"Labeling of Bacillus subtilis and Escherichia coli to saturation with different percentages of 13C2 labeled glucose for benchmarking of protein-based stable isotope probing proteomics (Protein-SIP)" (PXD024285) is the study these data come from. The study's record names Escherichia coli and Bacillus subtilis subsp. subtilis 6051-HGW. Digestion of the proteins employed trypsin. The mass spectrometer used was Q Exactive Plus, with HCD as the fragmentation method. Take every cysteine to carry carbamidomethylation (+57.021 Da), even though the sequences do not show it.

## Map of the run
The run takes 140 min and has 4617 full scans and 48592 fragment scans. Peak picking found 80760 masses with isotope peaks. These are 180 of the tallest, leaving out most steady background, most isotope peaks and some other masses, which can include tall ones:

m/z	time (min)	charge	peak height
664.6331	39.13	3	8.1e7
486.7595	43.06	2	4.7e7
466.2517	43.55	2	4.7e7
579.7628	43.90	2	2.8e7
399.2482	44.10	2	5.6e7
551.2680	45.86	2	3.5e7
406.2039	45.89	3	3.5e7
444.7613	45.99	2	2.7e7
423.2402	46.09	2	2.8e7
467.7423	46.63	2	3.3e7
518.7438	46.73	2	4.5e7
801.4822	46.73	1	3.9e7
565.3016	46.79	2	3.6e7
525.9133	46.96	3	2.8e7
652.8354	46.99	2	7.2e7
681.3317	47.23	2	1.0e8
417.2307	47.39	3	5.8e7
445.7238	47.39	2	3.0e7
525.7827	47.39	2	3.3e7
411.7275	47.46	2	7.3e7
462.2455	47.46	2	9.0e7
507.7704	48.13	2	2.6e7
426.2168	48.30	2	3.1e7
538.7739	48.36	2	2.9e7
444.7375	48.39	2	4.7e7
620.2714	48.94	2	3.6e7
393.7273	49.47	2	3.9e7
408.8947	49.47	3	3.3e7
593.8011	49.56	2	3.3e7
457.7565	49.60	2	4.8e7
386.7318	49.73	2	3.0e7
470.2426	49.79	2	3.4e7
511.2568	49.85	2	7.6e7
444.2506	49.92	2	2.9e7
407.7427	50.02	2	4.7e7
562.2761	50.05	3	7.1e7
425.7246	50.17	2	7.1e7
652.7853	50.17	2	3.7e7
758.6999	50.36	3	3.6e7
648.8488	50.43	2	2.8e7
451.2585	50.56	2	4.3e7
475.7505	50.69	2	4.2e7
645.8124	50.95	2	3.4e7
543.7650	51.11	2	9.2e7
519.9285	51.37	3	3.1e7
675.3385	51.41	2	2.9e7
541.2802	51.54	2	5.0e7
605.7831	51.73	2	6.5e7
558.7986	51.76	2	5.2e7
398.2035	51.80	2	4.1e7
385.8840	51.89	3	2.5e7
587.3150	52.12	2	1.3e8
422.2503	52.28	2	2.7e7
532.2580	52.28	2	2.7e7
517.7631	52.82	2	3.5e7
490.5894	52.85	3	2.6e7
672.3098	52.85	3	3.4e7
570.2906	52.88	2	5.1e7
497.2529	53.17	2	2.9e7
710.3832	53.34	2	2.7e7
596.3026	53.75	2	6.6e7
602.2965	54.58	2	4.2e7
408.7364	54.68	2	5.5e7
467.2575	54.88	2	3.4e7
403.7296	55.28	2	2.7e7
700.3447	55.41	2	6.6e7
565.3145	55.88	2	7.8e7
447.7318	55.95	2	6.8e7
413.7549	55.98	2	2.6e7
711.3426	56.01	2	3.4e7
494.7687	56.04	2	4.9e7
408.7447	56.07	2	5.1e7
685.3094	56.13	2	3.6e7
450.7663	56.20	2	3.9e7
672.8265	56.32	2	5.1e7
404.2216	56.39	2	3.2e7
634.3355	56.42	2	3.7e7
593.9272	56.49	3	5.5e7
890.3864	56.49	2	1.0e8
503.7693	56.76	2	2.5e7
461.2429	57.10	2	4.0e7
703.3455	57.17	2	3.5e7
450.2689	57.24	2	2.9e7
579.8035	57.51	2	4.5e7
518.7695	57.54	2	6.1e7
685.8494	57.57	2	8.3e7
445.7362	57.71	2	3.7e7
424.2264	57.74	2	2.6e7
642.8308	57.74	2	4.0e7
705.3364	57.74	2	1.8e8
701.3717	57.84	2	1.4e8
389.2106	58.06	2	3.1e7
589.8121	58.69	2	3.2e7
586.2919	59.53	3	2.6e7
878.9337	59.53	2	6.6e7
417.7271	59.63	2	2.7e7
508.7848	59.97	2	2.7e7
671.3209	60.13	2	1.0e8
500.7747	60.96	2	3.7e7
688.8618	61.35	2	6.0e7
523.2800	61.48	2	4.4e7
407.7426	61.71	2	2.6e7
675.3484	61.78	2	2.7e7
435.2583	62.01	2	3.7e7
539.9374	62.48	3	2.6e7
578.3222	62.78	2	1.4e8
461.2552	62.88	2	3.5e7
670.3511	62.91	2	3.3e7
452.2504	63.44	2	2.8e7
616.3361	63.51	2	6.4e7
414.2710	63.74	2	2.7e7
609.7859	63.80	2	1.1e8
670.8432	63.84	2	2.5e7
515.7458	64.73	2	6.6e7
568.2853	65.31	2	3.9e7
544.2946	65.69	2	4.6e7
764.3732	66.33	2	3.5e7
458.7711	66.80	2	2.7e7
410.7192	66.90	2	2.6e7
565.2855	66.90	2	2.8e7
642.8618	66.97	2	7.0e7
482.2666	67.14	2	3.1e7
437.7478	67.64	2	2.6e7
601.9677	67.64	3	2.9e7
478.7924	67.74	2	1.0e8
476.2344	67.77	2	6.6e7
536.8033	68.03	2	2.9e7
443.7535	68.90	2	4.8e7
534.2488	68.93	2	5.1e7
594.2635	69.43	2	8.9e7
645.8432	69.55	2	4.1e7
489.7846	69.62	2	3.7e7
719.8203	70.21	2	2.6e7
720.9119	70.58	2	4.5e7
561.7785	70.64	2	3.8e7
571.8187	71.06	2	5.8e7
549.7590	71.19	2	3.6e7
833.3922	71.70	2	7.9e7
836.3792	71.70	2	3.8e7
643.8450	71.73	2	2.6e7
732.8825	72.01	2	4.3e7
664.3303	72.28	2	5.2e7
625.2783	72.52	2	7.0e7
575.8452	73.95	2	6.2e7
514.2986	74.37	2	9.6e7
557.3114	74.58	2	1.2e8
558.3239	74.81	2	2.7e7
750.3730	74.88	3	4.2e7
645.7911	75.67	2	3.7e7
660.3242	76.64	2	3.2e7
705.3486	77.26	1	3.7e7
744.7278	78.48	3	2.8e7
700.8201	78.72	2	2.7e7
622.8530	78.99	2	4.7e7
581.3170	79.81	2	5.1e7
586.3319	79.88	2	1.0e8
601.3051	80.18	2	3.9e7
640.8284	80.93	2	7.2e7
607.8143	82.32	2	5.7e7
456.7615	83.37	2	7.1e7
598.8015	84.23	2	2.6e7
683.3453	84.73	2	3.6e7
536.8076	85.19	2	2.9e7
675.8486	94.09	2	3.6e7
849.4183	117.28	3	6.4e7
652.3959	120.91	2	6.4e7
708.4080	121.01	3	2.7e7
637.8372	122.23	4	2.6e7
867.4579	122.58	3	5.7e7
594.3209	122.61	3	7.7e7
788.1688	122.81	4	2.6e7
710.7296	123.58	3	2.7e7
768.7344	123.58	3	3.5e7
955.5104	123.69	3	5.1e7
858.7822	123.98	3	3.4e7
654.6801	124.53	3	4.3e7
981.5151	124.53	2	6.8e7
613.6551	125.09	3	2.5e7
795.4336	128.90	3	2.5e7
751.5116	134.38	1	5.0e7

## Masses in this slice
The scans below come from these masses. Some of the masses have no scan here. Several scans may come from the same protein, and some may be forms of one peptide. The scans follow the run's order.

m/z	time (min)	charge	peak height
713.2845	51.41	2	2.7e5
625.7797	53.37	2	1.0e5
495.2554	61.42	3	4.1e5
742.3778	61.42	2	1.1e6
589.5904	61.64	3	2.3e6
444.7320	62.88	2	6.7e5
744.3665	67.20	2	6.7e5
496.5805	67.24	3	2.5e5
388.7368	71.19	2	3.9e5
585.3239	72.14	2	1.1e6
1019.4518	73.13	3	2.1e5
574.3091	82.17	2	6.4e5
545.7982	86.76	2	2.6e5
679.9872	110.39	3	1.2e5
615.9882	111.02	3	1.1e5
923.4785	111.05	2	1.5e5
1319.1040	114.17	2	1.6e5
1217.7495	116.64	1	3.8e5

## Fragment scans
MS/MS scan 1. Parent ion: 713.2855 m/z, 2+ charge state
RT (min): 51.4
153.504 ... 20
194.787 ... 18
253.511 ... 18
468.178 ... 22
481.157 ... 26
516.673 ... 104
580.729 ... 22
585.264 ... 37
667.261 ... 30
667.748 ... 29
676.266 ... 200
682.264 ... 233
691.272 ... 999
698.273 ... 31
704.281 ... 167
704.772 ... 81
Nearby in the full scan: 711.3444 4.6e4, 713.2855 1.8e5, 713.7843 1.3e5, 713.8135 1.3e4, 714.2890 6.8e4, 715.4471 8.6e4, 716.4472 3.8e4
Best hit: no reliable match

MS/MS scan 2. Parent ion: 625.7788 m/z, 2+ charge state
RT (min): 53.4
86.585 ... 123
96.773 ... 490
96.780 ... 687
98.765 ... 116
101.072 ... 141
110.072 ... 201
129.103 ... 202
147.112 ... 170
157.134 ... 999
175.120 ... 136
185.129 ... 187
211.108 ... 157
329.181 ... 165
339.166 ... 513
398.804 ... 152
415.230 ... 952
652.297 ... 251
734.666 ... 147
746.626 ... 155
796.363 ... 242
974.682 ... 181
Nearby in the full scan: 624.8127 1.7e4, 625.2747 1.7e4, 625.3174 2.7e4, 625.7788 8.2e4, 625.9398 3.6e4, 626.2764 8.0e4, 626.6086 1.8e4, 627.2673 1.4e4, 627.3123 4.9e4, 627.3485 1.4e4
Best hit: not identified

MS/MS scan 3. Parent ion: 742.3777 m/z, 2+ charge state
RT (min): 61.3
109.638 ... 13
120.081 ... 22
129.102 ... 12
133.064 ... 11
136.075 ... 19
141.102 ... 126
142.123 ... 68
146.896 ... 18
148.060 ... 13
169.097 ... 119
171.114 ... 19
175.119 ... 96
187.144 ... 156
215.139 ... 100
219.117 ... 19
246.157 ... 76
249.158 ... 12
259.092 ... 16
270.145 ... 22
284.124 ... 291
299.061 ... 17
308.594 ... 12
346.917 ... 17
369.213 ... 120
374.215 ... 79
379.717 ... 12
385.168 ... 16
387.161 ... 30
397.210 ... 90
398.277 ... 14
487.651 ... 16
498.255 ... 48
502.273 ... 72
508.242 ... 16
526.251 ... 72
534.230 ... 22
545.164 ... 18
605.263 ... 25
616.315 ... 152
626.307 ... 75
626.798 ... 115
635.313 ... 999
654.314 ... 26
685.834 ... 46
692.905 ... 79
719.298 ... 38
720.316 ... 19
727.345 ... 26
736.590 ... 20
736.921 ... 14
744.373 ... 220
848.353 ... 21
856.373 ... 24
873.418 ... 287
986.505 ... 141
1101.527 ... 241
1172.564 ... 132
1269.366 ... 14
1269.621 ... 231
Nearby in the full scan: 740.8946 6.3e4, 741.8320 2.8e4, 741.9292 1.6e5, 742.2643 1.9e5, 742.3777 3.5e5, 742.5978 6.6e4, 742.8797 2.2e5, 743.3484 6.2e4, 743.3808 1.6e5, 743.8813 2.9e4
Best hit: ITPADLEQNQQAR - very high, 99%
Protein: Penicillin-binding protein activator LpoA (lpoA, P45464)
Fragment ions: 141.102 = int PA-CO | 169.097 = int PA | 175.119 = y1 | 187.144 = a2 | 215.139 = b2 | 246.157 = y2 | 270.145 = int TPA | 284.124 = int PAD | 374.215 = y3 | 397.210 = int PADL | 498.255 = b5 | 502.273 = y4 | 526.251 = int PADLE | 616.315 = y5 | 626.307 = y11-H2O(2+) | 626.798 = y11-NH3(2+) | 635.313 = y11(2+) | 654.314 = int PADLEQ | 685.834 = y12(2+) | 727.345 = y6-NH3 | 744.373 = y6 | 873.418 = y7 | 986.505 = y8 | 1101.527 = y9 | 1172.564 = y10 | 1269.621 = y11

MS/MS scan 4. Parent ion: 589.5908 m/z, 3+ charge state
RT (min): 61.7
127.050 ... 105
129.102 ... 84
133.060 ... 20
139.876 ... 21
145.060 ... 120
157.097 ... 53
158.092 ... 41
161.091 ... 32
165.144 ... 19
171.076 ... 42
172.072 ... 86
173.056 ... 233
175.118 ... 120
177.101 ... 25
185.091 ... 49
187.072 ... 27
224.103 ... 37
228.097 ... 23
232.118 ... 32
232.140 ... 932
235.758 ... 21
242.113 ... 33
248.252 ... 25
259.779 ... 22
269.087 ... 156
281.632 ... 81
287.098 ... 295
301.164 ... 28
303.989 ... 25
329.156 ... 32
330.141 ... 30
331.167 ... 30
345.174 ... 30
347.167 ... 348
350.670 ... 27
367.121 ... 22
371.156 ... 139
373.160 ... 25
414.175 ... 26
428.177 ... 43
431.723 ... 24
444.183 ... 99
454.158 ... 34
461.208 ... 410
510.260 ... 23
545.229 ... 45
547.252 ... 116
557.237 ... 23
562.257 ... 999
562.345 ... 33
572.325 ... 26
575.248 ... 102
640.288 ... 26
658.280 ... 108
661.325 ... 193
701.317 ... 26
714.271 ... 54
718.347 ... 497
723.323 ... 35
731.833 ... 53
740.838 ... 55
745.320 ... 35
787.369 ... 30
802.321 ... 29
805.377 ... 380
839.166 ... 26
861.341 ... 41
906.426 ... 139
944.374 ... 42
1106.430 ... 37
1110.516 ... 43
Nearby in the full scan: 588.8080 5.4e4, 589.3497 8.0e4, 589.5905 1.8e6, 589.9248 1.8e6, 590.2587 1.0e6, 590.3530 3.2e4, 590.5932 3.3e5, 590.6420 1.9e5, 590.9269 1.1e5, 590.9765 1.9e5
Best hit: unknown

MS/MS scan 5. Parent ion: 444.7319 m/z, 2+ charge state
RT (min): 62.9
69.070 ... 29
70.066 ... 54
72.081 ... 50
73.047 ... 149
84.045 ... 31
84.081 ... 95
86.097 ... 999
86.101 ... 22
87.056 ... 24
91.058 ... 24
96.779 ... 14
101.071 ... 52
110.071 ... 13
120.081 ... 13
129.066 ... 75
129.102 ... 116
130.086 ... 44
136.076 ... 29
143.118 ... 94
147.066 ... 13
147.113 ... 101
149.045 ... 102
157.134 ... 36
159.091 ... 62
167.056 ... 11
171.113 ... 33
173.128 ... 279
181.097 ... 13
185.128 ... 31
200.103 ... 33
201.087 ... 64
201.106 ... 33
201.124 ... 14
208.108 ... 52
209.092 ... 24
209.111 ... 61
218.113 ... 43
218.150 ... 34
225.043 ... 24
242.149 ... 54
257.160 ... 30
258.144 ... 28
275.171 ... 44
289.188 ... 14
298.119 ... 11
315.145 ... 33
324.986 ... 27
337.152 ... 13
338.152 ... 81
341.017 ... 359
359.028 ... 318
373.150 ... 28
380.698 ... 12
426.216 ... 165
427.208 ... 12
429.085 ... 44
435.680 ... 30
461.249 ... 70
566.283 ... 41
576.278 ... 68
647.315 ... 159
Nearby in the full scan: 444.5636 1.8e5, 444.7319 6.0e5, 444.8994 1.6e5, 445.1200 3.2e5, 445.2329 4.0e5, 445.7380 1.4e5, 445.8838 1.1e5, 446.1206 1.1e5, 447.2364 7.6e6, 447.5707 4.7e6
Best hit: AGIADWQK - very high, 99%
Protein: Penicillin-binding protein activator LpoA (lpoA, P45464)
Fragment ions: 84.045 = imm(Q-NH3) | 84.081 = imm(K-NH3) | 86.097 = imm(L/I) | 101.071 = a2 | 129.066 = b2 | 129.102 = y1-H2O | 130.086 = y1-NH3 | 147.113 = y1 | 159.091 = imm(W) | 242.149 = b3 | 257.160 = y2-H2O | 258.144 = y2-NH3 | 275.171 = y2 | 373.150 = int ADW | 380.698 = y6(2+) | 461.249 = y3 | 576.278 = y4 | 647.315 = y5

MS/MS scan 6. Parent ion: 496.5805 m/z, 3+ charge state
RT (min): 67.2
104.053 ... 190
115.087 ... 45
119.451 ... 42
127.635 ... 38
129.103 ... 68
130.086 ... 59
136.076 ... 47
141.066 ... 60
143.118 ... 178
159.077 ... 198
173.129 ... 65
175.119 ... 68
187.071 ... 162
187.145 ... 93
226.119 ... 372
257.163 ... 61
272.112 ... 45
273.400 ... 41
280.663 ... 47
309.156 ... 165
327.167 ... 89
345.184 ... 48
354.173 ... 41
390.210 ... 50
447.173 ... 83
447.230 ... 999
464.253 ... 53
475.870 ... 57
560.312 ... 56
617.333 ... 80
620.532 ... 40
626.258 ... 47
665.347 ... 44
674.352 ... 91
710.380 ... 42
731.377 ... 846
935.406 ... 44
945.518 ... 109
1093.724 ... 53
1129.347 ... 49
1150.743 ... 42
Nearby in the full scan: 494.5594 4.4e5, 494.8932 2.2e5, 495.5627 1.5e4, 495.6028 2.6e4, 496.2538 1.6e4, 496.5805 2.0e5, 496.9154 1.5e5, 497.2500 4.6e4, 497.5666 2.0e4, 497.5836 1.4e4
Best hit: GEMPQTIGGGIGQSR - very high, 99%
Protein: Aspartate--ammonia ligase (asnA, P63624)
Fragment ions: 104.053 = imm(M) | 159.077 = a2 | 175.119 = y1 | 187.071 = b2 | 226.119 = int PQ | 280.663 = y5(2+) | 309.156 = int PQT-H2O | 327.167 = int PQT | 390.210 = y3 | 447.230 = y4 | 464.253 = y10-H2O(2+) | 560.312 = y5 | 617.333 = y6 | 626.258 = b6-H2O | 674.352 = y7 | 731.377 = y8 | 945.518 = y10

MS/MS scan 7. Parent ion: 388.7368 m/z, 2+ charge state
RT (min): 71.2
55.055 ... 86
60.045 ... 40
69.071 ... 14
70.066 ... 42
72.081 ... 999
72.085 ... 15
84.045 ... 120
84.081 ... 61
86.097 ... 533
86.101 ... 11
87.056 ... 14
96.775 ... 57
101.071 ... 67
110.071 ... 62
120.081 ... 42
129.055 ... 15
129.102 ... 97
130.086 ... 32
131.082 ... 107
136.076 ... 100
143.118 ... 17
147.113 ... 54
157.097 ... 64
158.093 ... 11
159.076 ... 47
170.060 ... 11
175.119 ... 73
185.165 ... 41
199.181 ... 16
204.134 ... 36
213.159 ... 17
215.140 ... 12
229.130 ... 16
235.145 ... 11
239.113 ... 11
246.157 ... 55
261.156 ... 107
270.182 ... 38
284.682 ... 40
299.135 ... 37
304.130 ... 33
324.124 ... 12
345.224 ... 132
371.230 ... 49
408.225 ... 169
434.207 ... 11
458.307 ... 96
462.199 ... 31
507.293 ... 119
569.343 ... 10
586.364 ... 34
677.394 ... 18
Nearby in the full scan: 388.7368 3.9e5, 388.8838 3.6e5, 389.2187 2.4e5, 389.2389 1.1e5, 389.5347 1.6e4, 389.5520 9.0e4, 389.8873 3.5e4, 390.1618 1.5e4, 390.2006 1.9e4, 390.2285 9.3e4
Best hit: VGIVFGGK - very high, 99%
Protein: D-alanine--D-alanine ligase A (ddlA, P0A6J9)
Fragment ions: 72.081 = imm(V) | 84.081 = imm(K-NH3) | 86.097 = imm(L/I) | 120.081 = imm(F) | 129.102 = a2 | 130.086 = y1-NH3 | 147.113 = y1 | 157.097 = b2 | 185.165 = int IV-CO | 204.134 = y2 | 213.159 = int IV | 261.156 = y3 | 270.182 = b3 | 408.225 = y4 | 507.293 = y5 | 677.394 = y7

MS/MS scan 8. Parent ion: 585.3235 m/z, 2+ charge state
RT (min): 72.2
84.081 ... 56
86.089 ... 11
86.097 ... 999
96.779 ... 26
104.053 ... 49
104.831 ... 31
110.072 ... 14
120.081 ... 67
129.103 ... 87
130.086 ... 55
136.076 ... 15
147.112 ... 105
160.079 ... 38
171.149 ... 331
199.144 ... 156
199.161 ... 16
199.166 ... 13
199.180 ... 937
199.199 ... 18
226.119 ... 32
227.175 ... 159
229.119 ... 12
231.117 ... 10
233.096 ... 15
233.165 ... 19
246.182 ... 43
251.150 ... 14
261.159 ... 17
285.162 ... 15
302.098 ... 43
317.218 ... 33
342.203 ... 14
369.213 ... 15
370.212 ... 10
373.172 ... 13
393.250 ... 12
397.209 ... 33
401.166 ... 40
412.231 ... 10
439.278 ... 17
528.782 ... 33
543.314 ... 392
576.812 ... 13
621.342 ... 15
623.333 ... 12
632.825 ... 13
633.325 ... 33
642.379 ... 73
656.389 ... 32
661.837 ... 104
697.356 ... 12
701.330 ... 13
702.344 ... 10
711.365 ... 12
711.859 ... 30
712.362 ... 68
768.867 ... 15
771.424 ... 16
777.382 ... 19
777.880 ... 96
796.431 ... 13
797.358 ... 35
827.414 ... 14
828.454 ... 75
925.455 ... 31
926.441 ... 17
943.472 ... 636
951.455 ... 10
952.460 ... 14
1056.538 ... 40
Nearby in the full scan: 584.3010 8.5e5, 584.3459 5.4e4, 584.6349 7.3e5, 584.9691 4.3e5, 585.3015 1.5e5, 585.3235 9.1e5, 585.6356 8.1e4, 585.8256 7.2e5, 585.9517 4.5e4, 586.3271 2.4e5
Best hit: LIDVLPEENK - very high, 98%
Protein: Toxic anion resistance protein (SC09_Contig28orf00369, A0A0D1L3I3, Bacillus subtilis)
Fragment ions: 84.081 = imm(K-NH3) | 86.097 = imm(L/I) | 129.103 = y1-H2O | 130.086 = y1-NH3 | 147.112 = y1 | 199.180 = a2 | 227.175 = b2 | 229.119 = int ID | 261.159 = y2 | 342.203 = b3 | 373.172 = y3-NH3 | 528.782 = y9(2+) | 576.812 = prec-NH3(2+) | 711.365 = y6-H2O | 828.454 = y7 | 925.455 = y8-H2O | 926.441 = y8-NH3 | 943.472 = y8

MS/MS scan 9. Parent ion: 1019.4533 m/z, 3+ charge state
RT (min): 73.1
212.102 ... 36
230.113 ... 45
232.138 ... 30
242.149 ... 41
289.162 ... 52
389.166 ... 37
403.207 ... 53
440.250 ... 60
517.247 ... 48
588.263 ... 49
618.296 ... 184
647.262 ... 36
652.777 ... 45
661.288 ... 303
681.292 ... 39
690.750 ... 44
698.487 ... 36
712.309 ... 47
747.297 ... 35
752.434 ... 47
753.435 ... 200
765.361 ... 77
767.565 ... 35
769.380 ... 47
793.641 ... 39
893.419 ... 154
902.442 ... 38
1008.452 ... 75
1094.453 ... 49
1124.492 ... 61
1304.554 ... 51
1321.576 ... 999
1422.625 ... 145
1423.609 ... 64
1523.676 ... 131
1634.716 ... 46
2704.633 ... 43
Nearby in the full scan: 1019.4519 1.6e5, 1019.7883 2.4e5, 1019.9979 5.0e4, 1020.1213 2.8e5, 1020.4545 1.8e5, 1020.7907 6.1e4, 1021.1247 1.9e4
Best hit: ATTDSGMTTNNPTLQTTPTDDQFTNNGGR - high, 90%
Protein: Penicillin-binding protein activator LpoA (lpoA, P45464)
Fragment ions: 212.102 = int NP | 230.113 = int QT | 232.138 = y2 | 242.149 = int LQ | 289.162 = y3 | 389.166 = b4 | 403.207 = y4 | 440.250 = int PTLQ | 517.247 = y5 | 618.296 = y6 | 652.777 = y12-NH3(2+) | 661.288 = y12(2+) | 747.297 = b8-H2O | 765.361 = y7 | 893.419 = y8 | 1008.452 = y9 | 1094.453 = b11 | 1304.554 = y12-NH3 | 1321.576 = y12 | 1422.625 = y13 | 1523.676 = y14 | 1634.716 = b16

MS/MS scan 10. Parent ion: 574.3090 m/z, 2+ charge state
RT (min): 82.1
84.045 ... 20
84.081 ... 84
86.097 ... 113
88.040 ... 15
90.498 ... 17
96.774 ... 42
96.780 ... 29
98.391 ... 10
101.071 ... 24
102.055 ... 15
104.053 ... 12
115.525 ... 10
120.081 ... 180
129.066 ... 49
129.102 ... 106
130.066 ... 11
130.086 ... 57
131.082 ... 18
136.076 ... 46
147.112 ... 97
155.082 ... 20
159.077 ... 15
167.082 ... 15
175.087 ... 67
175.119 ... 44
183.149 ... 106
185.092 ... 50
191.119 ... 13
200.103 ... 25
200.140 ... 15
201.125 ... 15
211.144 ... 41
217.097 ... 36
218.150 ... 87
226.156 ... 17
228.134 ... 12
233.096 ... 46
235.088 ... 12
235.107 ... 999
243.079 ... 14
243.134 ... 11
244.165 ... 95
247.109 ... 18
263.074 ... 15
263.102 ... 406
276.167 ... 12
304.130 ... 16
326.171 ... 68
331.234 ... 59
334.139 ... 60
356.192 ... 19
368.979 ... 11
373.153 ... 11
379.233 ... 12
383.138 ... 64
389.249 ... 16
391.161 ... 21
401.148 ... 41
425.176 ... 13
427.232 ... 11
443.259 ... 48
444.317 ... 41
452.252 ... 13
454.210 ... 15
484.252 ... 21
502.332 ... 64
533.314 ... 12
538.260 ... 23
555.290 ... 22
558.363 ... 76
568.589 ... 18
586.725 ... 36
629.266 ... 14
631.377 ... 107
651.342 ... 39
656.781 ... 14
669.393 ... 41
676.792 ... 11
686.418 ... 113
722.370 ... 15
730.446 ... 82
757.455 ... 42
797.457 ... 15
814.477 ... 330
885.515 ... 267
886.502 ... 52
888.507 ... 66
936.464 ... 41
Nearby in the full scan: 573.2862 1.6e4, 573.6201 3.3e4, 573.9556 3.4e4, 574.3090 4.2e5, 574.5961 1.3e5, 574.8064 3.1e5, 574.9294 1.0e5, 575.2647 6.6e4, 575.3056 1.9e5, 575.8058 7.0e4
Best hit: DFAGAQNLLAK - very high, 99%
Protein: Penicillin-binding protein activator LpoA (lpoA, P45464)
Fragment ions: 84.045 = imm(Q-NH3) | 84.081 = imm(K-NH3) | 86.097 = imm(L/I) | 88.040 = a1 | 101.071 = imm(Q) | 120.081 = imm(F) | 129.066 = int AG | 129.102 = y1-H2O | 130.086 = y1-NH3 | 147.112 = y1 | 200.103 = int AQ | 200.140 = y2-H2O | 201.125 = y2-NH3 | 218.150 = y2 | 228.134 = int NL | 235.107 = a2 | 263.102 = b2 | 331.234 = y3 | 334.139 = b3 | 356.192 = int QNL | 373.153 = b4-H2O | 379.233 = y7(2+) | 391.161 = b4 | 427.232 = int AQNL | 443.259 = y9(2+) | 444.317 = y4 | 558.363 = y5 | 669.393 = y6-NH3 | 686.418 = y6 | 757.455 = y7 | 797.457 = y8-NH3 | 814.477 = y8 | 885.515 = y9
Probably mixed in: EMGTVELLTR (2+, m/z 574.80): 175.119 = y1 | 276.167 = y2 | 389.249 = y3 | 502.332 = y4 | 631.377 = y5 | 730.446 = y6

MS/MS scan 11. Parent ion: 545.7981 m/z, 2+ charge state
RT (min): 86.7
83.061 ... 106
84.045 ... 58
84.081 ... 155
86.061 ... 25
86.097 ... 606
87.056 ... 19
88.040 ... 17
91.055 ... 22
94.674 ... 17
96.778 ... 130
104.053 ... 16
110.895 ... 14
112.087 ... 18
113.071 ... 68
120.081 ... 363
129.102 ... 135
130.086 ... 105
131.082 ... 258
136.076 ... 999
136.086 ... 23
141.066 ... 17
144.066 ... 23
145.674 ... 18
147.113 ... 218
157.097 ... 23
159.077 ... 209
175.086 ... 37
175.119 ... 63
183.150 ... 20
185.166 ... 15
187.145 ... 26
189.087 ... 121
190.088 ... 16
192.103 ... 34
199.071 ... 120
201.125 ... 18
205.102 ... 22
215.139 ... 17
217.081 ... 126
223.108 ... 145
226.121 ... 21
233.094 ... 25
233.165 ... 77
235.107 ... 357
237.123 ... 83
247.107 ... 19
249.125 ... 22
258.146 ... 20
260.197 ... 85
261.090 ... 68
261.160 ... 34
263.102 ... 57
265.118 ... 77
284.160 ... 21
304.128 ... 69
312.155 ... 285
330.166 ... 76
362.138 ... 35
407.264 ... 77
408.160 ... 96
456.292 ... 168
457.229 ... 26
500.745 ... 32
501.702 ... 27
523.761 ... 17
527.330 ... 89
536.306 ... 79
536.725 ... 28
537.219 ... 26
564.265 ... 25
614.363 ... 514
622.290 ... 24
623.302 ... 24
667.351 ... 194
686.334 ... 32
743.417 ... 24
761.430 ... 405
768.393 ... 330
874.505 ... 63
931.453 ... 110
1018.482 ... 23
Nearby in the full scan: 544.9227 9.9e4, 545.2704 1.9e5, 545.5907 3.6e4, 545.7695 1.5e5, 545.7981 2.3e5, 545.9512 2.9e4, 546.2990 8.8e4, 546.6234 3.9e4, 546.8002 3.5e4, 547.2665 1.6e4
Best hit: DTLFSAPIAR - very high, 99%
Protein: Carboxy-S-adenosyl-L-methionine synthase (cmoA, Q8XCH6)
Fragment ions: 86.097 = imm(L/I) | 88.040 = a1 | 112.087 = imm(R-NH3) | 120.081 = imm(F) | 175.119 = y1 | 189.087 = a2 | 199.071 = b2-H2O | 217.081 = b2 | 312.155 = b3-H2O | 330.166 = b3 | 456.292 = y4 | 527.330 = y5 | 564.265 = b5 | 614.363 = y6 | 743.417 = y7-H2O | 761.430 = y7 | 874.505 = y8
Probably mixed in: ASYTMEFLK (2+, m/z 545.27): 147.113 = y1 | 159.077 = b2 | 260.197 = y2 | 407.264 = y3 | 536.306 = y4 | 667.351 = y5 | 768.393 = y6 | 931.453 = y7

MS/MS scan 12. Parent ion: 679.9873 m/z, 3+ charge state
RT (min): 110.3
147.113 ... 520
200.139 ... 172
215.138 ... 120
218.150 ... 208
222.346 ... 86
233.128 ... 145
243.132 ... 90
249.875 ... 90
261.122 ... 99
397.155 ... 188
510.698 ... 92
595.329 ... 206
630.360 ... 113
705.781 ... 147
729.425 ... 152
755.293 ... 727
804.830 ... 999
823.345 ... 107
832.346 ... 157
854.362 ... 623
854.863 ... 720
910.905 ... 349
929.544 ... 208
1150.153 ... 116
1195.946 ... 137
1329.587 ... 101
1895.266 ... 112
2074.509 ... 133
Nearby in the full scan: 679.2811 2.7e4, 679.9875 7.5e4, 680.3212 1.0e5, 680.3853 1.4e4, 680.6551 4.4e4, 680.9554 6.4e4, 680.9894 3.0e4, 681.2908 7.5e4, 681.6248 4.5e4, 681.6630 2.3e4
Best hit: none found

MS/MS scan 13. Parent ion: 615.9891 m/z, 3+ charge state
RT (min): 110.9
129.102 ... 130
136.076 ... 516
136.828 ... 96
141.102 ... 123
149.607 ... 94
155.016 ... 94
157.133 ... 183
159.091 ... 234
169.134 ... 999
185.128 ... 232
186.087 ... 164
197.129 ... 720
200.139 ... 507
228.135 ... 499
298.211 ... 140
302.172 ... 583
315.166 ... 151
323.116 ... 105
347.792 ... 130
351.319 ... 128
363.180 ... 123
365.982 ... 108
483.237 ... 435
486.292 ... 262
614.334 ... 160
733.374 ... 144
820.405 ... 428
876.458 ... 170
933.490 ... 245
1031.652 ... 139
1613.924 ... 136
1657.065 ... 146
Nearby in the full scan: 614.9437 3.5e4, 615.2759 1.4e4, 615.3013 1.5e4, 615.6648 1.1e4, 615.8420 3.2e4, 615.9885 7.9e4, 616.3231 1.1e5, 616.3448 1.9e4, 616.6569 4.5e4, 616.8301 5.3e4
Best hit: NLSWLQYQQGQVVPVS - high, 90%
Protein: Penicillin-binding protein activator LpoA (lpoA, P45464)
Fragment ions: 136.076 = imm(Y) | 159.091 = imm(W) | 200.139 = a2 | 228.135 = b2 | 302.172 = y3 | 315.166 = b3 | 483.237 = b4-H2O | 614.334 = b5

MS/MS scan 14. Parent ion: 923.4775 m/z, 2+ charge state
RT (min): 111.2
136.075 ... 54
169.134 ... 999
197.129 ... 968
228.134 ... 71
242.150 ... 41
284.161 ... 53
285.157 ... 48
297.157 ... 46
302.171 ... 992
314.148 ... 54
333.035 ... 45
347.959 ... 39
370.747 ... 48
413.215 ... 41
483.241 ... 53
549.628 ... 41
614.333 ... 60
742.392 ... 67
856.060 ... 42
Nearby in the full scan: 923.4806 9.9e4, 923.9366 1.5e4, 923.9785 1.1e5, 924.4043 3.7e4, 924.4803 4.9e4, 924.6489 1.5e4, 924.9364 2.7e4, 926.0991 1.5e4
Same neutral mass as scan 13, at another charge and at about the same time. Recurring here: scan 13's b2, b5 and y3.
Best hit: NLSWLQYQQGQVVPVS - high, 90%
Protein: Penicillin-binding protein activator LpoA (lpoA, P45464)
Fragment ions: 136.075 = imm(Y) | 228.134 = b2 | 284.161 = y3-H2O | 285.157 = int GQV | 297.157 = b3-H2O | 302.171 = y3 | 314.148 = int QQG | 413.215 = int QGQV | 483.241 = b4-H2O | 614.333 = b5 | 742.392 = b6

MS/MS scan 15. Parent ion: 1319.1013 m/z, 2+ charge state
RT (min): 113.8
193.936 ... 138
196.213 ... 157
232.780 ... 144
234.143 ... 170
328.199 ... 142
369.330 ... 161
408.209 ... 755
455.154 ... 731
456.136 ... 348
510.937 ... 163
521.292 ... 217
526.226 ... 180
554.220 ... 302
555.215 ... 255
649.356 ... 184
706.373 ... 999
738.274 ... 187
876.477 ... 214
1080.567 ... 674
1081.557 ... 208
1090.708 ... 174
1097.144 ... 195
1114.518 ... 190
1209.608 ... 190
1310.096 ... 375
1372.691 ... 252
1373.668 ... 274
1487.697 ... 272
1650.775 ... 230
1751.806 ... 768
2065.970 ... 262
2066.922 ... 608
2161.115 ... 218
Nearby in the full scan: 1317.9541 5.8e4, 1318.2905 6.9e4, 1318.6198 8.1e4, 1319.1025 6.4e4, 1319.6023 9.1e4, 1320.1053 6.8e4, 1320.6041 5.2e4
Best hit: no peptide assigned

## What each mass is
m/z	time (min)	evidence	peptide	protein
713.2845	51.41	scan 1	unlabelled	-
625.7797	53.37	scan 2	unlabelled	-
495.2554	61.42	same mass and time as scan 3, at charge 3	ITPADLEQNQQAR	lpoA
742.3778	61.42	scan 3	ITPADLEQNQQAR	lpoA
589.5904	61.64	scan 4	unlabelled	-
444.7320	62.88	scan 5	AGIADWQK	lpoA
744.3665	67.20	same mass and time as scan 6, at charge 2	GEMPQTIGGGIGQSR	asnA
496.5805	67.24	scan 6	GEMPQTIGGGIGQSR	asnA
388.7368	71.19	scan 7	VGIVFGGK	ddlA
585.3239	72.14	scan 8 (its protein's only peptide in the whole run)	LIDVLPEENK	Toxic anion resistance protein (A0A0D1L3I3) (rests on one peptide)
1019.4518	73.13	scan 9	ATTDSGMTTNNPTLQTTPTDDQFTNNGGR	lpoA
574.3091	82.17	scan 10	DFAGAQNLLAK	lpoA
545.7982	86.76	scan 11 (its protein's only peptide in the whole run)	DTLFSAPIAR	cmoA (rests on one peptide)
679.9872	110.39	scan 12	unlabelled	-
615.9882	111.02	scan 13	NLSWLQYQQGQVVPVS	lpoA
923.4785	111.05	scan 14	NLSWLQYQQGQVVPVS	lpoA
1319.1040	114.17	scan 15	unlabelled	-
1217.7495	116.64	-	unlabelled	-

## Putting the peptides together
- Scans 3, 5, 9, 10, 13 and 14: 5 peptides of Penicillin-binding protein activator LpoA (lpoA, P45464). These scans cover residues 114-137, 223-230, 506-534 and 663-678 of its 678 residues.